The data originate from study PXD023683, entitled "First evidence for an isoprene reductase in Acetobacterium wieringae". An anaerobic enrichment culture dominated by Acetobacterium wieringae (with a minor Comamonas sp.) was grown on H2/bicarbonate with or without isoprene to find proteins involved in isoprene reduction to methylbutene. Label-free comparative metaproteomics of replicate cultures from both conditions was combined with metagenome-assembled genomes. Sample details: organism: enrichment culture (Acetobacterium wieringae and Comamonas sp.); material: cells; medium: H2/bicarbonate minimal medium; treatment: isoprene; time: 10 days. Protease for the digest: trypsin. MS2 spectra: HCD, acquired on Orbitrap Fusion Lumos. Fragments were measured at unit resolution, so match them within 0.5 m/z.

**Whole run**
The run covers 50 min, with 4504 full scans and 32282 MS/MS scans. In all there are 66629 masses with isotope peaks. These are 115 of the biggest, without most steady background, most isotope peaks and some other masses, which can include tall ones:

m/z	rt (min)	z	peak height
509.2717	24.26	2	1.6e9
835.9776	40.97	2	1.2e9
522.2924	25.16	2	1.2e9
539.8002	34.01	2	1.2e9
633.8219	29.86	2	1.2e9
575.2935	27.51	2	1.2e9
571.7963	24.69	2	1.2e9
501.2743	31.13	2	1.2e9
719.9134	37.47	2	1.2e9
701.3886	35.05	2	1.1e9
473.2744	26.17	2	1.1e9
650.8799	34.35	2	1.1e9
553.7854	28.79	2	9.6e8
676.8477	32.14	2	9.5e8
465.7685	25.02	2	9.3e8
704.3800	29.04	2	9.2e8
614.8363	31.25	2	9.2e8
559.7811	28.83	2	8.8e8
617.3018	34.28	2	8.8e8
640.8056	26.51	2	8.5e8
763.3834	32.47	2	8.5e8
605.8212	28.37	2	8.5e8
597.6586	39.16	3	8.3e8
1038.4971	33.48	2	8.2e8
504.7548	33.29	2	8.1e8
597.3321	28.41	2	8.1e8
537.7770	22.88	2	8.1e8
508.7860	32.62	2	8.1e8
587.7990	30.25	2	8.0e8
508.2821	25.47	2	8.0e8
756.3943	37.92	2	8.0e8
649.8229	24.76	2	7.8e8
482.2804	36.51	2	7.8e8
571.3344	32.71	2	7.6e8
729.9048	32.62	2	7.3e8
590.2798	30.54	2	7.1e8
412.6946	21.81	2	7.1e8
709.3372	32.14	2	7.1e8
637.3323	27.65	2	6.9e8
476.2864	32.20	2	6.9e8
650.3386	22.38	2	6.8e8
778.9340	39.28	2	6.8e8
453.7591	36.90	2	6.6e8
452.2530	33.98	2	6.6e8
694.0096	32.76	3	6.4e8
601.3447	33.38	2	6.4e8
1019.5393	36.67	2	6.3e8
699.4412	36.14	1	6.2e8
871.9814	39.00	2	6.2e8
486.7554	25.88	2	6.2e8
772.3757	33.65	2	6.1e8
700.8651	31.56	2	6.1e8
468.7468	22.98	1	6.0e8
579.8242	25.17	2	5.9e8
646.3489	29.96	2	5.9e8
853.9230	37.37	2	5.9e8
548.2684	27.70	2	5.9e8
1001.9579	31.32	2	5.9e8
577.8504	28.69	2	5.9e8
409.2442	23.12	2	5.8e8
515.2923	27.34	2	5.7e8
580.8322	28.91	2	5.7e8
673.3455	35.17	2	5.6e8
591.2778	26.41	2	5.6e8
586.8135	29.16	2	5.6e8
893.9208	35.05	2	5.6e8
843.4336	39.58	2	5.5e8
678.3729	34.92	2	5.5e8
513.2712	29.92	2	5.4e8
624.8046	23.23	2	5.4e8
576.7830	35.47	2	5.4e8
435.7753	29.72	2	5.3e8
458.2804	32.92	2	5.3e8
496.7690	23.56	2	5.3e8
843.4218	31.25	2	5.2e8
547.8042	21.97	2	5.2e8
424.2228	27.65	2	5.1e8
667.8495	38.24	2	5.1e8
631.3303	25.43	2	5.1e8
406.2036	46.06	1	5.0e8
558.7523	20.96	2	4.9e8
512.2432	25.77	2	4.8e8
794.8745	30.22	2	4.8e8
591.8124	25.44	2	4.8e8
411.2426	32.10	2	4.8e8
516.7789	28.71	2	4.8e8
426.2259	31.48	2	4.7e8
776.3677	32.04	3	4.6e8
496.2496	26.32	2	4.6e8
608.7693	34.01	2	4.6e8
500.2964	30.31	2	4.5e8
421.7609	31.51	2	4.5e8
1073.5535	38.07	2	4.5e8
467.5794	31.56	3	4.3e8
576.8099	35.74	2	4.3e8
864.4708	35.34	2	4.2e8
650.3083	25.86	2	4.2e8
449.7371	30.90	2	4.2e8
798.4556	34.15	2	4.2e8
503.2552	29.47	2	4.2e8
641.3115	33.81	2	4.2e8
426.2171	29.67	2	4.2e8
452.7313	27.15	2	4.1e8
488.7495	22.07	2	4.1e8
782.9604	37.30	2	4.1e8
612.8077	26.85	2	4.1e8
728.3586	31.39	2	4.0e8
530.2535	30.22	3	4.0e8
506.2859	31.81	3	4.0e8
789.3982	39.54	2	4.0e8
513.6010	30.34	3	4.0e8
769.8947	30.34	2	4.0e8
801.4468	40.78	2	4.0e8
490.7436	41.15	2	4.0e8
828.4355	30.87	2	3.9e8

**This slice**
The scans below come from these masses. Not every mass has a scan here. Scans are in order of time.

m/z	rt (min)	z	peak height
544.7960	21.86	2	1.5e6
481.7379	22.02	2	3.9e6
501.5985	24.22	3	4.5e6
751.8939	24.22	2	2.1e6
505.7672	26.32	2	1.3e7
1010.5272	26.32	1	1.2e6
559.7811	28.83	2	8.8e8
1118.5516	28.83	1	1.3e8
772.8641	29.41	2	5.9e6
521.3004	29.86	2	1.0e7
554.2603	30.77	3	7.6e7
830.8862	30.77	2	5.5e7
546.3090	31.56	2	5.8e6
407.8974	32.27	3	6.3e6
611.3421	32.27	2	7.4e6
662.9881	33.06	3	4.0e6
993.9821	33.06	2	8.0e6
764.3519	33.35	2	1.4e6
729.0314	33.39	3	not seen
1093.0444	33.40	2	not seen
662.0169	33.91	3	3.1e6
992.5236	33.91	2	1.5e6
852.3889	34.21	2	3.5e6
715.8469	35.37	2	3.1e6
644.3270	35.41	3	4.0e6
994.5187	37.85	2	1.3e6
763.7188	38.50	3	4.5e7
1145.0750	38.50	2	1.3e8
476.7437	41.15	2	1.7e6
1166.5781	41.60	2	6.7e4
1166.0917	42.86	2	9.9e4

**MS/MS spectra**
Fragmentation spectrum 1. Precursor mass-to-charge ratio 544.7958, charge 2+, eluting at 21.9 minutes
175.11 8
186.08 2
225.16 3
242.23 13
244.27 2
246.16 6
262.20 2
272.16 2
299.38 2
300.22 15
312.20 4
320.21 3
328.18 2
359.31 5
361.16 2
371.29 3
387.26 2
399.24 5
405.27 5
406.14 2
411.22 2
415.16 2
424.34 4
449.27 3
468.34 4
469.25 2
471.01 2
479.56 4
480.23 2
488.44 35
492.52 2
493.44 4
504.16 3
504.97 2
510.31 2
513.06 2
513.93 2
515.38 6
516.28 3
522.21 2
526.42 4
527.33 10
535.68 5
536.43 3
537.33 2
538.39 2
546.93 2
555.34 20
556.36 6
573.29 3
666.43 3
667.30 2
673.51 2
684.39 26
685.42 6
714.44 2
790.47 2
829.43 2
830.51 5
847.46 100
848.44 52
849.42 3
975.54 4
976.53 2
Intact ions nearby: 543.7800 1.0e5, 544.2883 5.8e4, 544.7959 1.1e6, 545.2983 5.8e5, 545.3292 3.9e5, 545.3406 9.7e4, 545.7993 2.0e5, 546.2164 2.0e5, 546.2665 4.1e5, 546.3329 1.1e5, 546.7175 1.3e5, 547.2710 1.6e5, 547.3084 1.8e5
Peaks accounted for: 175.11 y1, 312.20 y2, 468.34 y4, 555.34 y5, 684.39 y6, 847.46 y7, 424.34 y7++, 975.54 y8, 488.44 y8++, 242.23 b2, 405.27 b3, 666.43 y6-H2O, 830.51 y7-NH3, 225.16 b2-NH3, 387.26 b3-H2O, 406.14 b3 isotope, 469.25 y4 isotope, 556.36 y5 isotope, 667.30 y6-H2O isotope, 685.42 y6 isotope, 848.44 y7 isotope, 976.53 y8 isotope
First choice: LKYESGVHR (0.99)

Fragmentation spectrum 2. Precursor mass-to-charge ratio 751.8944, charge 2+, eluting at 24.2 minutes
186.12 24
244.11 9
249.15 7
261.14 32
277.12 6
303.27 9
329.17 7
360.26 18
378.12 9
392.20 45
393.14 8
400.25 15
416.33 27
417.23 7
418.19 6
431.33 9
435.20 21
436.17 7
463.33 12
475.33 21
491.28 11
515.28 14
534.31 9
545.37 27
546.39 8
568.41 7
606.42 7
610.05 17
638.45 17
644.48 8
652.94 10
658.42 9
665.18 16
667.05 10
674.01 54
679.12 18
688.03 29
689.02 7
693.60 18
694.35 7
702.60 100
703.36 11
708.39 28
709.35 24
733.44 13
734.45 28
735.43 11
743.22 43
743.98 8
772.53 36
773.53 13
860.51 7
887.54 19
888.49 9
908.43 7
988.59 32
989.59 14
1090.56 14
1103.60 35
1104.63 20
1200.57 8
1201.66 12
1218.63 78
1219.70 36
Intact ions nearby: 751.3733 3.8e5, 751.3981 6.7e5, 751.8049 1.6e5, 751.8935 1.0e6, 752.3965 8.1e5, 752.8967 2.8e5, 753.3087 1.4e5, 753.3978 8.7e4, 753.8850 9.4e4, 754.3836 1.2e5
Peaks accounted for: 303.27 y2, 416.33 y3, 545.37 y4, 658.42 y5, 772.53 y6, 887.54 y7, 988.59 y8, 1103.60 y9, 1218.63 y10, 610.05 y10++, 674.01 y11++, 702.60 y12++, 400.25 b4, 515.28 b5, 1200.57 b11, 679.12 b12++, 743.22 prec-H2O++, 417.23 y3 isotope, 546.39 y4 isotope, 773.53 y6 isotope, 888.49 y7 isotope, 989.59 y8 isotope, 1104.63 y9 isotope, 1219.70 y10 isotope
First choice: VGKDDTDNLEIRK (0.99)

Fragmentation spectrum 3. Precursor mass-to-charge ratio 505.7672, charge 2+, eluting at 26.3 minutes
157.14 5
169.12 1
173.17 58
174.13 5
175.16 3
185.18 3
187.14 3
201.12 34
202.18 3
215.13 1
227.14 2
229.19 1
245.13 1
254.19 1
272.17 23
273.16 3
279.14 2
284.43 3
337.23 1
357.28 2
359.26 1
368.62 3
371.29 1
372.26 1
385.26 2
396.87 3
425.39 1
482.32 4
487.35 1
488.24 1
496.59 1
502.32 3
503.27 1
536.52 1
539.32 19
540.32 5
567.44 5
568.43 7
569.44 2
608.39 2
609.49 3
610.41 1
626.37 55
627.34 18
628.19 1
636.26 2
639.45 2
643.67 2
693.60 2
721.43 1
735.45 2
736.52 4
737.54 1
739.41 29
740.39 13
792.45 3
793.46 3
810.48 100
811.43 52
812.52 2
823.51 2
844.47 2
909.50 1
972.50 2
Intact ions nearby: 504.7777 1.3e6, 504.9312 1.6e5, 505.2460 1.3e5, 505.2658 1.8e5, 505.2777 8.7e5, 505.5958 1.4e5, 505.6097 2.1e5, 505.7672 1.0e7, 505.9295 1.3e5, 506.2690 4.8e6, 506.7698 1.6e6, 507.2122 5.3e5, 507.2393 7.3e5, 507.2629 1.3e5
Peaks accounted for: 175.16 y1, 482.32 y4, 539.32 y5, 626.37 y6, 739.41 y7, 810.48 y8, 201.12 b2, 272.17 b3, 157.14 y1-H2O, 792.45 y8-H2O, 568.43 b7-H2O, 173.17 a2, 357.28 a4, 540.32 y5 isotope, 569.44 b7-H2O isotope, 627.34 y6 isotope, 740.39 y7 isotope, 811.43 y8 isotope
First choice: TVALSGGYSR (0.99)

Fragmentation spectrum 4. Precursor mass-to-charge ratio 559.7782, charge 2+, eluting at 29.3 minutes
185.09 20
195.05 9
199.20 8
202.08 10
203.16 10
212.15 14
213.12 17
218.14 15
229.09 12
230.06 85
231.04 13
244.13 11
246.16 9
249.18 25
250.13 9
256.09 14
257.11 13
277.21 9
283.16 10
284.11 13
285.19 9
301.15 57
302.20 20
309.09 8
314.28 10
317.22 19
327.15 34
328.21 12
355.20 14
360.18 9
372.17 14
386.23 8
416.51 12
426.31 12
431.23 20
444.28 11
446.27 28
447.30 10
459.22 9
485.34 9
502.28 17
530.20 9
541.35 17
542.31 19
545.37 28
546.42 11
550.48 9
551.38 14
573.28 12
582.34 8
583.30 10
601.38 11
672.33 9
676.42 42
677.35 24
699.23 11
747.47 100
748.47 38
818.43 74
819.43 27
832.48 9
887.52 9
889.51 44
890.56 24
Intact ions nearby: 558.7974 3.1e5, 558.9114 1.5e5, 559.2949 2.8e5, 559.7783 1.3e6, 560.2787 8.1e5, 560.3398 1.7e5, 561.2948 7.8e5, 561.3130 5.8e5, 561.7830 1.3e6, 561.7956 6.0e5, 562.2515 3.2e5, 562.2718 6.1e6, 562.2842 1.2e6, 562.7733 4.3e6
Peaks accounted for: 218.14 y2, 317.22 y3, 446.27 y4, 545.37 y5, 676.42 y6, 747.47 y7, 818.43 y8, 889.51 y9, 502.28 y10++, 230.06 b2, 301.15 b3, 372.17 b4, 212.15 b2-H2O, 213.12 b2-NH3, 283.16 b3-H2O, 284.11 b3-NH3, 355.20 b4-NH3, 202.08 a2, 447.30 y4 isotope, 546.42 y5 isotope, 677.35 y6 isotope, 748.47 y7 isotope, 819.43 y8 isotope, 890.56 y9 isotope
First choice: DNAAAMVEVAK (0.99)

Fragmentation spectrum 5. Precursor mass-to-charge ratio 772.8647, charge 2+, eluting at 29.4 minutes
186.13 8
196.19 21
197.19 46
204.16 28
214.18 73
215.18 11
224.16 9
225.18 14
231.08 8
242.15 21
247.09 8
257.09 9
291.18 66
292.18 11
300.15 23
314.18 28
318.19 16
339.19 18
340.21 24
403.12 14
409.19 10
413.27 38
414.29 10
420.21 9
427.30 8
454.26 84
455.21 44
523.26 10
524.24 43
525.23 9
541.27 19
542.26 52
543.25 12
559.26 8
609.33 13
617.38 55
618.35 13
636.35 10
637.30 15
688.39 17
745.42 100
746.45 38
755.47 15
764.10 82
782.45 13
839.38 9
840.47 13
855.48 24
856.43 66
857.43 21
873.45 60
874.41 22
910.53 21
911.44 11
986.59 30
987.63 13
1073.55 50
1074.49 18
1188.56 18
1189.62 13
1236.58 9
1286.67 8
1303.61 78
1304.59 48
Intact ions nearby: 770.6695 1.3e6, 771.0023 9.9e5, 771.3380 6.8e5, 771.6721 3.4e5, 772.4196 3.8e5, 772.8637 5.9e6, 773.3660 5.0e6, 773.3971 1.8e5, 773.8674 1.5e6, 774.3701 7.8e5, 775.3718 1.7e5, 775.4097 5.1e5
Peaks accounted for: 204.16 y2, 291.18 y3, 454.26 y4, 617.38 y5, 688.39 y6, 745.42 y7, 873.45 y8, 986.59 y9, 1073.55 y10, 1188.56 y11, 1303.61 y12, 242.15 b2, 559.26 b5, 186.13 y2-H2O, 855.48 y8-H2O, 856.43 y8-NH3, 224.16 b2-H2O, 225.18 b2-NH3, 339.19 b3-H2O, 340.21 b3-NH3, 541.27 b5-H2O, 542.26 b5-NH3, 782.45 b7-H2O, 839.38 b8-H2O, 840.47 b8-NH3, 910.53 b9-H2O, 1236.58 b11-H2O, 214.18 a2, 764.10 prec-H2O++, 543.25 b5-NH3 isotope, 618.35 y5 isotope, 746.45 y7 isotope, 874.41 y8 isotope, 987.63 y9 isotope, 1189.62 y11 isotope, 1304.59 y12 isotope
First choice: QIDDSIQGAYYSGK (0.99)

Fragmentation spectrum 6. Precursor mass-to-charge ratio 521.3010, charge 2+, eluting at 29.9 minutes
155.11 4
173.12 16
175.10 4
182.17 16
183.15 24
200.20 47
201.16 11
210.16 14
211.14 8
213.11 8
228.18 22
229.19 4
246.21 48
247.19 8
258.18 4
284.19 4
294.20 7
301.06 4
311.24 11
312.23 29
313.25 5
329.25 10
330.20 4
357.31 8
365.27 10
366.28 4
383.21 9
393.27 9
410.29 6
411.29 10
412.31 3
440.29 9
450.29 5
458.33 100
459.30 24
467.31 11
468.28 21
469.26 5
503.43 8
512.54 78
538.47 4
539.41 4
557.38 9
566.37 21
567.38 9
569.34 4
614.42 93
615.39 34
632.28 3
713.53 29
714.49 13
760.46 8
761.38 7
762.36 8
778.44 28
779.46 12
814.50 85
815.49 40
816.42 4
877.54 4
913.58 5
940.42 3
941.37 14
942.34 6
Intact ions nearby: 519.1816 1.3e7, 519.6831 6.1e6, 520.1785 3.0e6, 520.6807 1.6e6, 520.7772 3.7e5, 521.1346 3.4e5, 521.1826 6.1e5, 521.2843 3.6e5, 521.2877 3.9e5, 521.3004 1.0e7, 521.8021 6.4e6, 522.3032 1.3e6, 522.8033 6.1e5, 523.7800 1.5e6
Peaks accounted for: 246.21 y2, 458.33 y4, 557.38 y5, 614.42 y6, 713.53 y7, 357.31 y7++, 814.50 y8, 913.58 y9, 228.18 b2, 329.25 b3, 440.29 y4-H2O, 539.41 y5-H2O, 210.16 b2-H2O, 311.24 b3-H2O, 312.23 b3-NH3, 410.29 b4-H2O, 411.29 b4-NH3, 467.31 b5-H2O, 468.28 b5-NH3, 566.37 b6-H2O, 778.44 b8-H2O, 877.54 b9-H2O, 200.20 a2, 512.54 prec-H2O++, 412.31 b4-NH3 isotope, 459.30 y4 isotope, 469.26 b5-NH3 isotope, 615.39 y6 isotope, 714.49 y7 isotope, 815.49 y8 isotope
First choice: QVTVGVPDVK (0.99)

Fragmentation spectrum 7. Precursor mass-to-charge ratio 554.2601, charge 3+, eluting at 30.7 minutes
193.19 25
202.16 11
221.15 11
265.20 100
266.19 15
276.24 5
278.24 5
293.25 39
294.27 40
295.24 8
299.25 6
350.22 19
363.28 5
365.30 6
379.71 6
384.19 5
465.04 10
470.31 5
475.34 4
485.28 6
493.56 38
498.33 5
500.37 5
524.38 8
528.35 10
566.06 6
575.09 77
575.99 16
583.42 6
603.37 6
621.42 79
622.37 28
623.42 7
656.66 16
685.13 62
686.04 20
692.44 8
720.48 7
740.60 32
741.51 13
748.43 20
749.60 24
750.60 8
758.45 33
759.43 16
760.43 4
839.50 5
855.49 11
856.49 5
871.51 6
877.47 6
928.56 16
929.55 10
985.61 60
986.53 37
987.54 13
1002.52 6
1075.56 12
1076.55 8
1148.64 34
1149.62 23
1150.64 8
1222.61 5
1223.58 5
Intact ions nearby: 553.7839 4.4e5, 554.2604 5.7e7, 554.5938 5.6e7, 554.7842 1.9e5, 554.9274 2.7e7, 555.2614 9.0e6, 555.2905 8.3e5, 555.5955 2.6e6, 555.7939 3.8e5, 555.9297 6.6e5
Peaks accounted for: 294.27 y2, 524.38 y4, 621.42 y5, 758.45 y6, 379.71 y6++, 871.51 y7, 928.56 y8, 465.04 y8++, 985.61 y9, 493.56 y9++, 1148.64 y10, 575.09 y10++, 656.66 y11++, 685.13 y12++, 749.60 y13++, 293.25 b2, 350.22 b3, 276.24 y2-H2O, 603.37 y5-H2O, 566.06 y10-H2O++, 265.20 a2, 622.37 y5 isotope, 759.43 y6 isotope, 929.55 y8 isotope, 986.53 y9 isotope, 1149.62 y10 isotope
First choice: YEGYYGGIHPTEFK (0.99)

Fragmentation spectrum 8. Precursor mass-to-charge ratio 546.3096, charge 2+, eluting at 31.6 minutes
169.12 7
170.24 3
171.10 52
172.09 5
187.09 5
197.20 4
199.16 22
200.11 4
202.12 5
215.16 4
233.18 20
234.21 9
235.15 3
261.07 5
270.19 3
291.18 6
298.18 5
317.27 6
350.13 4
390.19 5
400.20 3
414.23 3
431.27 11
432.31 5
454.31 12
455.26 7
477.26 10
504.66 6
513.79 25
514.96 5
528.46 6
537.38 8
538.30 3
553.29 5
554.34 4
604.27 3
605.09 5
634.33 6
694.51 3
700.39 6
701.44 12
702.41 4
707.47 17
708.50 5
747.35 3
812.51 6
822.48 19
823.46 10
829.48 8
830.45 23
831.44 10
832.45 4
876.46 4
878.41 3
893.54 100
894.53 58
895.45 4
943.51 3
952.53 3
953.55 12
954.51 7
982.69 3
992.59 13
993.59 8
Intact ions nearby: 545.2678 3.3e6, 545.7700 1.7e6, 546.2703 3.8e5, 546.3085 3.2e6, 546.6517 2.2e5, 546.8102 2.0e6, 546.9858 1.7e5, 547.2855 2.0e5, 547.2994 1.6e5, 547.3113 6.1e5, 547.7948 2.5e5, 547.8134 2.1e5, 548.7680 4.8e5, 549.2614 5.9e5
Peaks accounted for: 317.27 y3, 431.27 y4, 707.47 y6, 822.48 y7, 893.54 y8, 992.59 y9, 199.16 b2, 270.19 b3, 832.45 b8, 414.23 y4-NH3, 876.46 y8-NH3, 171.10 a2, 537.38 prec-H2O++, 708.50 y6 isotope, 823.46 y7 isotope, 894.53 y8 isotope, 993.59 y9 isotope
First choice: VVADYINGIK (0.99)

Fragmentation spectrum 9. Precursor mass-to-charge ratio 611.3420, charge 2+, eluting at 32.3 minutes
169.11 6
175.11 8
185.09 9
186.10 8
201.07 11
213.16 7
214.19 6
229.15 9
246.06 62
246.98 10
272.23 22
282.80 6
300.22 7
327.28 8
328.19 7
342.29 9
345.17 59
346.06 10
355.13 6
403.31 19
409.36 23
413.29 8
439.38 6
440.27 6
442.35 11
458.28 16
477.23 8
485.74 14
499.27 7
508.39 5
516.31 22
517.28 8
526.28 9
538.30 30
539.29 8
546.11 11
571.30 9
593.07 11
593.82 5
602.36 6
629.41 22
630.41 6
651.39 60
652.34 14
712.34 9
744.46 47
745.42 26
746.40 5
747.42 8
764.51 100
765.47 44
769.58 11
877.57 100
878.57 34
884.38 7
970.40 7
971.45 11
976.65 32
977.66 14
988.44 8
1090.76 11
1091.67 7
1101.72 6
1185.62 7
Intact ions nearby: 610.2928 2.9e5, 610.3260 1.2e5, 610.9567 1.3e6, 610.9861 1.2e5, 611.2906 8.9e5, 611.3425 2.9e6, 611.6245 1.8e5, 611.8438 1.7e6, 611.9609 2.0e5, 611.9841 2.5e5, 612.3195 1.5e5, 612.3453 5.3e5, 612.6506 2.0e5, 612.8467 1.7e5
Peaks accounted for: 175.11 y1, 272.23 y2, 409.36 y3, 538.30 y4, 651.39 y5, 764.51 y6, 877.57 y7, 439.38 y7++, 976.65 y8, 1090.76 y9, 546.11 y9++, 246.06 b2, 345.17 b3, 458.28 b4, 571.30 b5, 747.42 y6-NH3, 229.15 b2-NH3, 327.28 b3-H2O, 602.36 prec-H2O++, 539.29 y4 isotope, 652.34 y5 isotope, 765.47 y6 isotope, 878.57 y7 isotope, 977.66 y8 isotope, 1091.67 y9 isotope
First choice: MNVILLEHPR (0.99)

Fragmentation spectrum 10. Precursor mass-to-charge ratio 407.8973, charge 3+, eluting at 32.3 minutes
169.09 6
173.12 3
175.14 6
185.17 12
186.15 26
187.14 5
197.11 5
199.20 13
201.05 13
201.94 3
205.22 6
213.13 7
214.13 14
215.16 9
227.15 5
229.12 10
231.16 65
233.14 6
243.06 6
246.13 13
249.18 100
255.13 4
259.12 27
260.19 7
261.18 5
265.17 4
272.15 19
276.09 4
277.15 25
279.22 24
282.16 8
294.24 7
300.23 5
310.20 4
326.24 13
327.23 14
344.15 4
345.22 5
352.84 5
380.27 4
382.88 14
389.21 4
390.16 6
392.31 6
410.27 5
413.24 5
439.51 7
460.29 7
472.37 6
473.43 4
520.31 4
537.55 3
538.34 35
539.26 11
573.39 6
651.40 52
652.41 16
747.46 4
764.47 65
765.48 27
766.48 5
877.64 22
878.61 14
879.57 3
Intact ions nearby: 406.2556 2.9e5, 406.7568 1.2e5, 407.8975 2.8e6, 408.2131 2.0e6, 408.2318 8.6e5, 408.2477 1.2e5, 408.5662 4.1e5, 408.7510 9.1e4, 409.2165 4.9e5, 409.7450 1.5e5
The same neutral mass as scan 9, at another charge and at about the same time. The peaks in common include that scan's b2, b3, y1, y2, y4, y5, y6 and y7.
Peaks accounted for: 175.14 y1, 272.15 y2, 538.34 y4, 651.40 y5, 764.47 y6, 382.88 y6++, 877.64 y7, 246.13 b2, 345.22 b3, 255.13 y2-NH3, 520.31 y4-H2O, 747.46 y6-NH3, 229.12 b2-NH3, 327.23 b3-H2O, 277.15 b5-H2O++, 326.24 y5++ or y8+++, 539.26 y4 isotope, 652.41 y5 isotope, 765.48 y6 isotope, 878.61 y7 isotope
First choice: MNVILLEHPR (0.99)

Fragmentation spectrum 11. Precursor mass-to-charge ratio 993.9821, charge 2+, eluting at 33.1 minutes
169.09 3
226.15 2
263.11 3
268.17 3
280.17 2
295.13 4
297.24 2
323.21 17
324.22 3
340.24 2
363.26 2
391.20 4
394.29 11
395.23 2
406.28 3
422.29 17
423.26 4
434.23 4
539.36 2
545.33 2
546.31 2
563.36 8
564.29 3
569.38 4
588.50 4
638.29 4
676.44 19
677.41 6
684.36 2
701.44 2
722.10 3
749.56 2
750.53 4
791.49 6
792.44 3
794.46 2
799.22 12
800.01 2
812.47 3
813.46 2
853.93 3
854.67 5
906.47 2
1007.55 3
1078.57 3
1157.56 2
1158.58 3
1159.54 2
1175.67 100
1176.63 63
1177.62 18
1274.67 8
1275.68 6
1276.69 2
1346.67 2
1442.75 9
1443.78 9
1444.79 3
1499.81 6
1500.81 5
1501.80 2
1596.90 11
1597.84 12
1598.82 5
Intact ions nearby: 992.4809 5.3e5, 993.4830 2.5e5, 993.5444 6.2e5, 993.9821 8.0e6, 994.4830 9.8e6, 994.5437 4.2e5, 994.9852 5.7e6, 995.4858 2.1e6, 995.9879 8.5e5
Peaks accounted for: 563.36 y4, 676.44 y5, 791.49 y6, 906.47 y7, 1007.55 y8, 1078.57 y9, 1175.67 y10, 588.50 y10++, 1274.67 y11, 1442.75 y13, 722.10 y13++, 1499.81 y14, 750.53 y14++, 1596.90 y15, 799.22 y15++, 263.11 b2, 391.20 b3, 812.47 b8, 546.31 y4-NH3, 1158.58 y10-NH3, 794.46 b8-H2O, 363.26 a3, 564.29 y4 isotope, 677.41 y5 isotope, 792.44 y6 isotope, 813.46 b8 isotope, 1159.54 y10-NH3 isotope, 1176.63 y10 isotope, 1275.68 y11 isotope, 1443.78 y13 isotope, 1500.81 y14 isotope, 1597.84 y15 isotope
First choice: FDQPGPAVPATDDLPYQR (0.99)

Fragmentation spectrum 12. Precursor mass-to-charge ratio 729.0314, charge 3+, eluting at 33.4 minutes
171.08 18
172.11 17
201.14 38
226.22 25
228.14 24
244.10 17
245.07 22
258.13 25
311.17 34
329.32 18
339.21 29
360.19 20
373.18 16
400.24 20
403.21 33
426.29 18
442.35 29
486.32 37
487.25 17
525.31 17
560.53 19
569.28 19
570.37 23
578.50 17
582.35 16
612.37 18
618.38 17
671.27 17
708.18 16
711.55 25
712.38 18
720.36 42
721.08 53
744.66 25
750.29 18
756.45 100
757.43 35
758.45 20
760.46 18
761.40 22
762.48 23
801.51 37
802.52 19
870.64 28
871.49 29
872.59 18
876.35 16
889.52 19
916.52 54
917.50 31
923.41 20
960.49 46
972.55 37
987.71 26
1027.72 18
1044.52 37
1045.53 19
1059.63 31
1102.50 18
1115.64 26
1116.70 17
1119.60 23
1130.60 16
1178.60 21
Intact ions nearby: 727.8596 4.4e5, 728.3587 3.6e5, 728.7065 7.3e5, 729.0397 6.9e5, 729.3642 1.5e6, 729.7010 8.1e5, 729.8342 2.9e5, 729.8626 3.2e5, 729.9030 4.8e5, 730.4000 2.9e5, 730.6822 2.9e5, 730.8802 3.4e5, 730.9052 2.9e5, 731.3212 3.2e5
Peaks accounted for: 360.19 y3, 744.66 y7, 801.51 y8, 916.52 y9, 987.71 y10, 1044.52 y11, 1115.64 y12, 671.27 b7, 870.64 b10, 750.29 b18++, 226.22 b3-NH3, 802.52 y8 isotope, 917.50 y9 isotope, 1045.53 y11 isotope, 1116.70 y12 isotope
First choice: GNAETVVGAAEAAGAN(deam)GGTIINAR (0.90)

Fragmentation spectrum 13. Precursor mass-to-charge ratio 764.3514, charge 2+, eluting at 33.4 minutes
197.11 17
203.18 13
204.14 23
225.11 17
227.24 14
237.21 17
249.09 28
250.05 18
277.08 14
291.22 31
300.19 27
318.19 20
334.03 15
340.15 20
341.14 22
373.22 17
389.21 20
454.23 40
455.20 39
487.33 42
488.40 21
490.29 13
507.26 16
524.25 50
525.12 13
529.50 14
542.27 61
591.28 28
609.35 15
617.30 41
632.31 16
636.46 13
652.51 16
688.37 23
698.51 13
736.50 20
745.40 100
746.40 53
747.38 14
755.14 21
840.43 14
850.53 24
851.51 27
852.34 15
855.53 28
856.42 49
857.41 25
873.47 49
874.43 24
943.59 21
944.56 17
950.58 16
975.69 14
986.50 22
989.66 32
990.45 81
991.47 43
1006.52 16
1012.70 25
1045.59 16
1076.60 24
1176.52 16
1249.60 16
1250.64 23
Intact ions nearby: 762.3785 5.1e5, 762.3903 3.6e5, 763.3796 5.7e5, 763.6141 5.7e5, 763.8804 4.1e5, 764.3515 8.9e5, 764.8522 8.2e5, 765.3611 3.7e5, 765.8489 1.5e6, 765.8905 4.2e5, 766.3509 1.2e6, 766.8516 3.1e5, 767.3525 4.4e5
Relative to scan 5, this peptide measures about 17.03 Da lighter. Recurring here: scan 5's y2, y3, y4, y5, y6, y7, y8 and y9. Moved by the same mass: scan 5's b2 to 225.11, b5 to 542.27.
Peaks accounted for: 204.14 y2, 291.22 y3, 454.23 y4, 617.30 y5, 688.37 y6, 745.40 y7, 373.22 y7++, 873.47 y8, 986.50 y9, 652.51 y12++, 225.11 b2, 340.15 b3, 542.27 b5, 840.43 b8, 856.42 y8-NH3, 524.25 b5-H2O, 197.11 a2, 525.12 b5-H2O isotope, 746.40 y7 isotope, 857.41 y8-NH3 isotope, 874.43 y8 isotope
First choice: (pyro)-QIDDSIQGAYYSGK (0.99)

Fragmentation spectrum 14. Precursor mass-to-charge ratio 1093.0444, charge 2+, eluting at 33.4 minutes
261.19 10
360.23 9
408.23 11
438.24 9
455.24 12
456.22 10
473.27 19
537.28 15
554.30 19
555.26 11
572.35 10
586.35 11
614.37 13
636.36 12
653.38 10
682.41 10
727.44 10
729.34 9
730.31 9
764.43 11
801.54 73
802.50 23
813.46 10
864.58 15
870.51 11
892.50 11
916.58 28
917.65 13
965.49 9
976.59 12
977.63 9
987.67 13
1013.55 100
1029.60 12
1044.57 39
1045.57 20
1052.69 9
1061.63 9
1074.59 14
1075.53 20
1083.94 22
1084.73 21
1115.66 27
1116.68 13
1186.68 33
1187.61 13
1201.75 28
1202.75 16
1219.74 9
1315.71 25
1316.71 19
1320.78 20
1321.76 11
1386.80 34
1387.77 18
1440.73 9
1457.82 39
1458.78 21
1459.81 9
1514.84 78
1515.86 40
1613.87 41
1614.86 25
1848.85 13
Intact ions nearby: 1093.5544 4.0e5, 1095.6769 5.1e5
Same neutral mass as scan 12, in a different charge state and at about the same time. Shared peaks include scan 12's b10, y3, y8, y9, y10, y11 and y12.
Peaks accounted for: 360.23 y3, 586.35 y5, 801.54 y8, 916.58 y9, 987.67 y10, 1044.57 y11, 1115.66 y12, 1186.68 y13, 1315.71 y14, 1386.80 y15, 1457.82 y16, 729.34 y16++, 1514.84 y17, 1613.87 y18, 572.35 b6, 870.51 b10, 727.44 y7-NH3, 455.24 b5-H2O, 554.30 b6-H2O, 653.38 b7-H2O, 473.27 b5 or y4, 1083.94 prec-H2O++, 802.50 y8 isotope, 917.65 y9 isotope, 1045.57 y11 isotope, 1116.68 y12 isotope, 1187.61 y13 isotope, 1316.71 y14 isotope, 1387.77 y15 isotope, 1458.78 y16 isotope, 1515.86 y17 isotope, 1614.86 y18 isotope
First choice: GNAETVVGAAEAAGAN(deam)GGTIINAR (0.95)

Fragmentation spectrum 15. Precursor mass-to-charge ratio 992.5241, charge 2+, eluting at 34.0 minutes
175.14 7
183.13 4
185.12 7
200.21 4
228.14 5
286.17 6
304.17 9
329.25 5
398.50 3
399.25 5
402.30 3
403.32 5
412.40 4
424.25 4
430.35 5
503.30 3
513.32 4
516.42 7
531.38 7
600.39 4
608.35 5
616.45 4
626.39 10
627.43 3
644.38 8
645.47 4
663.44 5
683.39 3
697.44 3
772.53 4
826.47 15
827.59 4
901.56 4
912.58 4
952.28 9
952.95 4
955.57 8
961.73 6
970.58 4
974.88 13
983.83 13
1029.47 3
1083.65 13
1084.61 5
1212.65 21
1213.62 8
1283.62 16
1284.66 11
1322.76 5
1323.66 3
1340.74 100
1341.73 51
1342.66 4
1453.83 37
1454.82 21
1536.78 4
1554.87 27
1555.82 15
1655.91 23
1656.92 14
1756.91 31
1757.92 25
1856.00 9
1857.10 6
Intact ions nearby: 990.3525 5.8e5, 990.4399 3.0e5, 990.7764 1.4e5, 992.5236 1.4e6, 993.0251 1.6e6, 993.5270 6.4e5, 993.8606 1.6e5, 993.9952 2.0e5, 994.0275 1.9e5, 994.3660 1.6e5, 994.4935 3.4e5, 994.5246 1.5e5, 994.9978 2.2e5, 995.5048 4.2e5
Peaks accounted for: 175.14 y1, 304.17 y2, 403.32 y3, 516.42 y4, 663.44 y5, 826.47 y6, 955.57 y7, 1083.65 y8, 1212.65 y9, 1283.62 y10, 1340.74 y11, 1453.83 y12, 1554.87 y13, 1655.91 y14, 1756.91 y15, 1856.00 y16, 228.14 b2, 329.25 b3, 430.35 b4, 531.38 b5, 644.38 b6, 772.53 b8, 901.56 b9, 1029.47 b10, 286.17 y2-H2O, 1322.76 y11-H2O, 1536.78 y13-H2O, 412.40 b4-H2O, 513.32 b5-H2O, 626.39 b6-H2O, 683.39 b7-H2O, 200.21 a2, 402.30 a4, 503.30 a5, 616.45 a6, 983.83 prec-H2O++, 827.59 y6 isotope, 1084.61 y8 isotope, 1213.62 y9 isotope, 1284.66 y10 isotope, 1341.73 y11 isotope, 1454.82 y12 isotope, 1555.82 y13 isotope, 1656.92 y14 isotope, 1757.92 y15 isotope, 1857.10 y16 isotope
First choice: KVTTTIGAEQEYFLVER (0.99)

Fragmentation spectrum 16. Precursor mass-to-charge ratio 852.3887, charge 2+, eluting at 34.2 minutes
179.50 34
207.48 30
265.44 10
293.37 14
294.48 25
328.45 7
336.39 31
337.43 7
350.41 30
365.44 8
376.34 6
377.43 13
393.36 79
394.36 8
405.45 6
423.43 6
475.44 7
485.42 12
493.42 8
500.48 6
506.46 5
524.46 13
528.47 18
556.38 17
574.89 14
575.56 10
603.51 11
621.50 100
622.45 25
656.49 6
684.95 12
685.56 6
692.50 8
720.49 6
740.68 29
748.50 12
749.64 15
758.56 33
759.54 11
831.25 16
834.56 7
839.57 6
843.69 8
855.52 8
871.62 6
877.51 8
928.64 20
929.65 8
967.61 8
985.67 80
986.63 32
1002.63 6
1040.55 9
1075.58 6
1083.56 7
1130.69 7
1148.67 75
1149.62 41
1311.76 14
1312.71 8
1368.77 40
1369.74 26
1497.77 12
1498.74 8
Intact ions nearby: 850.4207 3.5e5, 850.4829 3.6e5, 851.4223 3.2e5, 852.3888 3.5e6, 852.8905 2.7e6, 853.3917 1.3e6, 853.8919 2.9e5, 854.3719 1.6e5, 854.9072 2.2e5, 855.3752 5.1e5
Against scan 7, this peptide measures about 43.00 Da heavier. The peaks in common include that scan's y8, y9, y9++, y10, y10++, y11++, y12++ and y13++. Shifted by that mass: scan 7's b2 to 336.39, b3 to 393.36.
Peaks accounted for: 294.48 y2, 423.43 y3, 524.46 y4, 621.50 y5, 758.56 y6, 871.62 y7, 928.64 y8, 985.67 y9, 493.42 y9++, 1148.67 y10, 574.89 y10++, 1311.76 y11, 656.49 y11++, 1368.77 y12, 684.95 y12++, 1497.77 y13, 749.64 y13++, 336.39 b2, 393.36 b3, 556.38 b4, 1083.56 b9, 405.45 y3-H2O, 506.46 y4-H2O, 603.51 y5-H2O, 967.61 y9-H2O, 1130.69 y10-H2O, 740.68 y13-H2O++, 376.34 b3-NH3, 365.44 a3, 528.47 a4, 748.50 a6, 843.69 prec-H2O++, 394.36 b3 isotope, 622.45 y5 isotope, 759.54 y6 isotope, 929.65 y8 isotope, 986.63 y9 isotope, 1149.62 y10 isotope, 1312.71 y11 isotope, 1369.74 y12 isotope, 1498.74 y13 isotope
First choice: (carb)-YEGYYGGIHPTEFK (0.90)

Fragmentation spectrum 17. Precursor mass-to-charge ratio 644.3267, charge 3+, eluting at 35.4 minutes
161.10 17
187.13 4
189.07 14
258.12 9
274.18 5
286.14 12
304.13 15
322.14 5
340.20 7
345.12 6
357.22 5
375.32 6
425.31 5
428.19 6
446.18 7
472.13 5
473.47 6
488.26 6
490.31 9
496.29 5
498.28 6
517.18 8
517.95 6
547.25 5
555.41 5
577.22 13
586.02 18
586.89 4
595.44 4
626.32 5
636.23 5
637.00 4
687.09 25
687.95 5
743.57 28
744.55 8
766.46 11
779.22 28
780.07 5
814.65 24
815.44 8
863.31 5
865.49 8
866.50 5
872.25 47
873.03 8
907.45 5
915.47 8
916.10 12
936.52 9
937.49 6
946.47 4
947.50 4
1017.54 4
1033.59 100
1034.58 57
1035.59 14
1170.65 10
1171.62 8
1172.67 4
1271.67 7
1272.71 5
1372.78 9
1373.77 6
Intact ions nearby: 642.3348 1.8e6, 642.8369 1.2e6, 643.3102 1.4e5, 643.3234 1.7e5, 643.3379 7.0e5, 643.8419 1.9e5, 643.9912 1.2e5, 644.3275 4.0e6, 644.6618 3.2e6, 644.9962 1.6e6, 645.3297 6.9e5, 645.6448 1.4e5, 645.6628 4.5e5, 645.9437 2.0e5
Peaks accounted for: 490.31 y4, 766.46 y6, 865.49 y7, 936.52 y8, 1033.59 y9, 517.18 y9++, 1170.65 y10, 586.02 y10++, 1271.67 y11, 1372.78 y12, 687.09 y12++, 743.57 y13++, 779.22 y14++, 814.65 y15++, 872.25 y16++, 915.47 y17++, 189.07 b2, 304.13 b3, 375.32 b4, 446.18 b5, 498.28 b10++, 286.14 b3-H2O, 357.22 b4-H2O, 428.19 b5-H2O, 161.10 a2, 866.50 y7 isotope, 937.49 y8 isotope, 1034.58 y9 isotope, 1171.62 y10 isotope, 1272.71 y11 isotope, 1373.77 y12 isotope
First choice: TSDAAITTHPAVFEAMIR (0.99)

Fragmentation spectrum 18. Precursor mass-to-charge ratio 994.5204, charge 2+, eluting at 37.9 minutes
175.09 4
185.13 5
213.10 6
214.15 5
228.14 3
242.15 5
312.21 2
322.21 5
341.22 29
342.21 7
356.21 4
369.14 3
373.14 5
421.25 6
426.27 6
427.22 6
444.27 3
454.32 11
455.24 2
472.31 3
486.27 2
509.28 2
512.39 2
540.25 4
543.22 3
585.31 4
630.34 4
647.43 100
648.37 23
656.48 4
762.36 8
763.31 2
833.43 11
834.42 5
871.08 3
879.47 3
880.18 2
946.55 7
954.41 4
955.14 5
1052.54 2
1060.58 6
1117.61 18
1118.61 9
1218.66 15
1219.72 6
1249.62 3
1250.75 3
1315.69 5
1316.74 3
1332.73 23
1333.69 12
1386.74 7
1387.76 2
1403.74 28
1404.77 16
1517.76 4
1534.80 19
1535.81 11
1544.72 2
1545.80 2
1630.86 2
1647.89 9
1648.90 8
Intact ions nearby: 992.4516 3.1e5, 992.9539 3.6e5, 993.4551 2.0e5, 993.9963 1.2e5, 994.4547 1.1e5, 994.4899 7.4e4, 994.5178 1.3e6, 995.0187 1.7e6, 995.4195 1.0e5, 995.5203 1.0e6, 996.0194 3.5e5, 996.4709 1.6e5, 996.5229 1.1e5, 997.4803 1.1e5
Peaks accounted for: 175.09 y1, 322.21 y2, 421.25 y3, 647.43 y5, 762.36 y6, 833.43 y7, 946.55 y8, 1060.58 y9, 1117.61 y10, 1218.66 y11, 1332.73 y12, 1403.74 y13, 1534.80 y14, 1647.89 y15, 213.10 b2, 341.22 b3, 454.32 b4, 585.31 b5, 656.48 b6, 630.34 y5-NH3, 1315.69 y12-NH3, 1386.74 y13-NH3, 1517.76 y14-NH3, 1630.86 y15-NH3, 185.13 a2, 426.27 a4, 455.24 b4 isotope, 648.37 y5 isotope, 763.31 y6 isotope, 834.42 y7 isotope, 1118.61 y10 isotope, 1219.72 y11 isotope, 1316.74 y12-NH3 isotope, 1333.69 y12 isotope, 1387.76 y13-NH3 isotope, 1404.77 y13 isotope, 1535.81 y14 isotope
First choice: LVQLMANTGNIADPEVFR (0.99)

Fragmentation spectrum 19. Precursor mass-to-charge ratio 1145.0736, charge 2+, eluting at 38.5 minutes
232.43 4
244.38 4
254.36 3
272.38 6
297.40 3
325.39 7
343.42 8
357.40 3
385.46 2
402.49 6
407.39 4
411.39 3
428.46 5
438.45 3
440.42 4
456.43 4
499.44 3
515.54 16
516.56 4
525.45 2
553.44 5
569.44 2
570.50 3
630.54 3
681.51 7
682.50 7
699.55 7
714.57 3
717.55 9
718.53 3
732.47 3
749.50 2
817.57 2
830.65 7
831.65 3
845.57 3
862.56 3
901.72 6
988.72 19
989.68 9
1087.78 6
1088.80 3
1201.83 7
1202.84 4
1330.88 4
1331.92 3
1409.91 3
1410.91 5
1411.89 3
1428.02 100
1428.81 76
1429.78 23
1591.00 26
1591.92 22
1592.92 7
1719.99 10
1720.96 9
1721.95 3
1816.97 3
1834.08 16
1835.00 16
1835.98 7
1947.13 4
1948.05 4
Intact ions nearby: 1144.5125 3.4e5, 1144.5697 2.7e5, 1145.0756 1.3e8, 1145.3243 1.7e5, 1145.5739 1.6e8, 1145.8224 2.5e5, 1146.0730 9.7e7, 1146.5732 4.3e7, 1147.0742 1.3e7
Peaks accounted for: 232.43 y2, 402.49 y4, 515.54 y5, 630.54 y6, 717.55 y7, 830.65 y8, 901.72 y9, 988.72 y10, 1087.78 y11, 1201.83 y12, 1330.88 y13, 1428.02 y14, 714.57 y14++, 1591.00 y15, 1719.99 y16, 1834.08 y17, 1947.13 y18, 272.38 b3, 343.42 b4, 456.43 b5, 570.50 b6, 862.56 b8, 385.46 y4-NH3, 1409.91 y14-H2O, 1410.91 y14-NH3, 1816.97 y17-NH3, 254.36 b3-H2O, 325.39 b4-H2O, 438.45 b5-H2O, 553.44 b6-NH3, 681.51 b7-H2O, 845.57 b8-NH3, 244.38 a3, 428.46 a5, 516.56 y5 isotope, 718.53 y7 isotope, 831.65 y8 isotope, 989.68 y10 isotope, 1331.92 y13 isotope, 1411.89 y14-NH3 isotope, 1591.92 y15 isotope, 1720.96 y16 isotope, 1835.00 y17 isotope, 1948.05 y18 isotope
First choice: EAAALNEYPENVSALSDLGIGR (0.99)

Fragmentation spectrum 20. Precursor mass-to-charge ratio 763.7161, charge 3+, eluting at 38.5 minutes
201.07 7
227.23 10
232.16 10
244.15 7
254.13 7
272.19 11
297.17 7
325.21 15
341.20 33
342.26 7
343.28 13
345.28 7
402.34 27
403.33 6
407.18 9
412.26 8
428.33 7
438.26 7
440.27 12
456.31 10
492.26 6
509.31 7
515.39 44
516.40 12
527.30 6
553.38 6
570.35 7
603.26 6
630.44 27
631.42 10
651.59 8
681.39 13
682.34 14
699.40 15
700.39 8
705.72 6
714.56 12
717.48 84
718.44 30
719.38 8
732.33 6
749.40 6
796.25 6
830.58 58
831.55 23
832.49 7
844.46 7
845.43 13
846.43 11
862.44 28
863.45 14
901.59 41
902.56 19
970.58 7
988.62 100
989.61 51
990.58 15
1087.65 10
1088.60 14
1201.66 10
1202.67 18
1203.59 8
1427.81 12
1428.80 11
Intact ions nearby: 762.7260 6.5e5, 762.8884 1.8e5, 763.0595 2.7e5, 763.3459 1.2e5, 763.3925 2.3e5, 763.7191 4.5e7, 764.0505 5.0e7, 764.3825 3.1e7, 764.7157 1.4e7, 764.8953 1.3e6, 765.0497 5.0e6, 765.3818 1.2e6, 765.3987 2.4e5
The same neutral mass as scan 19, at another charge and at about the same time. Recurring here: scan 19's y7, y8, y9, y10, y11, y12, y14 and y14++.
Peaks accounted for: 232.16 y2, 345.28 y3, 402.34 y4, 515.39 y5, 630.44 y6, 717.48 y7, 830.58 y8, 901.59 y9, 988.62 y10, 1087.65 y11, 1201.66 y12, 1427.81 y14, 714.56 y14++, 796.25 y15++, 201.07 b2, 272.19 b3, 343.28 b4, 456.31 b5, 570.35 b6, 699.40 b7, 862.44 b8, 1088.60 b10, 1202.67 b11, 651.59 b12++, 970.58 y10-H2O, 254.13 b3-H2O, 325.21 b4-H2O, 438.26 b5-H2O, 553.38 b6-NH3, 681.39 b7-H2O, 682.34 b7-NH3, 844.46 b8-H2O, 845.43 b8-NH3, 244.15 a3, 428.33 a5, 403.33 y4 isotope, 516.40 y5 isotope, 631.42 y6 isotope, 700.39 b7 isotope, 718.44 y7 isotope, 831.55 y8 isotope, 863.45 b8 isotope, 902.56 y9 isotope, 989.61 y10 isotope, 1203.59 b11 isotope, 1428.80 y14 isotope
First choice: EAAALNEYPENVSALSDLGIGR (0.99)

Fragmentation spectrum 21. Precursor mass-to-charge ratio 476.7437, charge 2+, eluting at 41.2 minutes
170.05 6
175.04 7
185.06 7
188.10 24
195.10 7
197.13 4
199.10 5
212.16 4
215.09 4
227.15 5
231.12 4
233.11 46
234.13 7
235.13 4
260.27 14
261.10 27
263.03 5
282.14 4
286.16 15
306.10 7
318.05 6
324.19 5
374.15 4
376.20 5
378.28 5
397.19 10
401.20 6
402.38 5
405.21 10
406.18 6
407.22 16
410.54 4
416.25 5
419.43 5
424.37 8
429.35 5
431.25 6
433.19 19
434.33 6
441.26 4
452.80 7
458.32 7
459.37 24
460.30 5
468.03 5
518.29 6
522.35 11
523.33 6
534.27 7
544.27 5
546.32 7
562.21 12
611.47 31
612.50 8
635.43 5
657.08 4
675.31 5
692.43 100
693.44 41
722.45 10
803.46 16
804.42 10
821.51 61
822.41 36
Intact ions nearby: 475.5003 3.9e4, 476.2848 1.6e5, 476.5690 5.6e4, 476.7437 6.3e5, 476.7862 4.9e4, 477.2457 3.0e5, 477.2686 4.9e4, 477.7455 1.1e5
Peaks accounted for: 260.27 y2, 407.22 y3, 522.35 y4, 635.43 y5, 692.43 y6, 821.51 y7, 261.10 b2, 431.25 b4, 546.32 b5, 803.46 y7-H2O, 675.31 b6-H2O, 233.11 a2, 518.29 a5, 822.41 y7 isotope
First choice: MEGLDFIK (0.99)

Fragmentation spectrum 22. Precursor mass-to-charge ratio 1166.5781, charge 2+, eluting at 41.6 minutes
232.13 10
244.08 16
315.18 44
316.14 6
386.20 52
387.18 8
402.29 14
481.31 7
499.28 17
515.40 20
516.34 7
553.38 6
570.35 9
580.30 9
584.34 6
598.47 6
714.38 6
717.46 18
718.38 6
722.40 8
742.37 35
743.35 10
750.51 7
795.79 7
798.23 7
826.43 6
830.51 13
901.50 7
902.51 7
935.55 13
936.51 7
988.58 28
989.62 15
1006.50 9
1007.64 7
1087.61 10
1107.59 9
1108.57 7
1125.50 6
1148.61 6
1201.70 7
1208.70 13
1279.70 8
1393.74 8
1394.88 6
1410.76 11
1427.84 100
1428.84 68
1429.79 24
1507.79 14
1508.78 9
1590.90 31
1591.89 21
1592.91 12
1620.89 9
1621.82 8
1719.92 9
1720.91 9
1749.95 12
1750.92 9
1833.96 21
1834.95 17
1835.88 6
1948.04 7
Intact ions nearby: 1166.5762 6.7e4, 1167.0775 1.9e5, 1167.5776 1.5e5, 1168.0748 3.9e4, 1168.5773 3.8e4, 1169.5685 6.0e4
Relative to scan 19, the neutral mass is about 43.01 Da heavier. Recurring here: that scan's y9, y10, y11, y12, y14, y15, y16 and y17. Moved by the same mass: that scan's b3 to 315.18, b4 to 386.20, b5 to 499.28.
Peaks accounted for: 232.13 y2, 402.29 y4, 515.40 y5, 717.46 y7, 830.51 y8, 901.50 y9, 988.58 y10, 1087.61 y11, 1201.70 y12, 1427.84 y14, 1590.90 y15, 1719.92 y16, 1833.96 y17, 244.08 b2, 315.18 b3, 386.20 b4, 499.28 b5, 742.37 b7, 1410.76 y14-NH3, 481.31 b5-H2O, 387.18 b4 isotope, 516.34 y5 isotope, 718.38 y7 isotope, 743.35 b7 isotope, 989.62 y10 isotope, 1428.84 y14 isotope, 1591.89 y15 isotope, 1720.91 y16 isotope, 1834.95 y17 isotope
First choice: (carb)-EAAALNEYPENVSALSDLGIGR (0.90)

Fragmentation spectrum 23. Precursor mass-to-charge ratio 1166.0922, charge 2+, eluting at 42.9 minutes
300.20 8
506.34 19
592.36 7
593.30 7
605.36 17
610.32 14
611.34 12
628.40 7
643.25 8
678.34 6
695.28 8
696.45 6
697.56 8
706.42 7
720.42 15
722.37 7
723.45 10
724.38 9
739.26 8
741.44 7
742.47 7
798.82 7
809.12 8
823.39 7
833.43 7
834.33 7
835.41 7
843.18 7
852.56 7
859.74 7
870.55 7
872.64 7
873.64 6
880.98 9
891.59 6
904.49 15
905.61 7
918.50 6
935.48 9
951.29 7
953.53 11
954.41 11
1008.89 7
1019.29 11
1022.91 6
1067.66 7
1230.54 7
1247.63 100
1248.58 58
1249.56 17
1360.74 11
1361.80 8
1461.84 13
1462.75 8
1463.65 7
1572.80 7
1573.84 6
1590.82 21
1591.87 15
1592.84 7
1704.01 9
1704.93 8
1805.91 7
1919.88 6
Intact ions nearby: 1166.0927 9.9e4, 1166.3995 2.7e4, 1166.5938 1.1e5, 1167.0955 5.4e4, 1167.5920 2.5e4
Peaks accounted for: 506.34 y5, 605.36 y6, 720.42 y7, 833.43 y8, 904.49 y9, 1247.63 y12, 1360.74 y13, 1461.84 y14, 1590.82 y15, 1704.01 y16, 300.20 b3, 628.40 b6, 741.44 b7, 870.55 b8, 1230.54 y12-NH3, 722.37 y14-H2O++, 1572.80 y15-H2O, 610.32 b6-H2O, 723.45 b7-H2O, 953.53 b9-H2O, 954.41 b9-NH3, 1067.66 b10-NH3, 905.61 y9 isotope, 1248.58 y12 isotope, 1361.80 y13 isotope, 1462.75 y14 isotope, 1591.87 y15 isotope, 1704.93 y16 isotope
First choice: EGLLNTIETIPMDAIDVSGQSK (0.99)

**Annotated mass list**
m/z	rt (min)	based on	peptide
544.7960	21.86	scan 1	LKYESGVHR
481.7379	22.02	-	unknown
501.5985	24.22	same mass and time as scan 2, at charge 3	VGKDDTDNLEIRK
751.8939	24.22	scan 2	VGKDDTDNLEIRK
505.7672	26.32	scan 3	TVALSGGYSR
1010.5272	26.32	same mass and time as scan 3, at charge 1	TVALSGGYSR
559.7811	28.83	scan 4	DNAAAMVEVAK
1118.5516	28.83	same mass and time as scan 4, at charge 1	DNAAAMVEVAK
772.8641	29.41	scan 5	QIDDSIQGAYYSGK
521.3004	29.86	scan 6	QVTVGVPDVK
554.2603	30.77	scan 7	YEGYYGGIHPTEFK
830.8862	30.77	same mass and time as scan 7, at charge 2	YEGYYGGIHPTEFK
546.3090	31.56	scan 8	VVADYINGIK
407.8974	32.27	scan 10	MNVILLEHPR
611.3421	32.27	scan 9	MNVILLEHPR
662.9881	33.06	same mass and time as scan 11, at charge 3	FDQPGPAVPATDDLPYQR
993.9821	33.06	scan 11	FDQPGPAVPATDDLPYQR
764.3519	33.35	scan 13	(pyro)-QIDDSIQGAYYSGK
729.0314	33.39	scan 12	GNAETVVGAAEAAGAN(deam)GGTIINAR
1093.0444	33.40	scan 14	GNAETVVGAAEAAGAN(deam)GGTIINAR
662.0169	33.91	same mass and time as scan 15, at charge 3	KVTTTIGAEQEYFLVER
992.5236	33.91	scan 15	KVTTTIGAEQEYFLVER
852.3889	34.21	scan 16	(carb)-YEGYYGGIHPTEFK
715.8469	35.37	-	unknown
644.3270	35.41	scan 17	TSDAAITTHPAVFEAMIR
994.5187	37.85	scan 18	LVQLMANTGNIADPEVFR
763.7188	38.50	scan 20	EAAALNEYPENVSALSDLGIGR
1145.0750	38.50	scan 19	EAAALNEYPENVSALSDLGIGR
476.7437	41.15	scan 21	MEGLDFIK
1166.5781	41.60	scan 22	(carb)-EAAALNEYPENVSALSDLGIGR
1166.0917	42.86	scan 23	EGLLNTIETIPMDAIDVSGQSK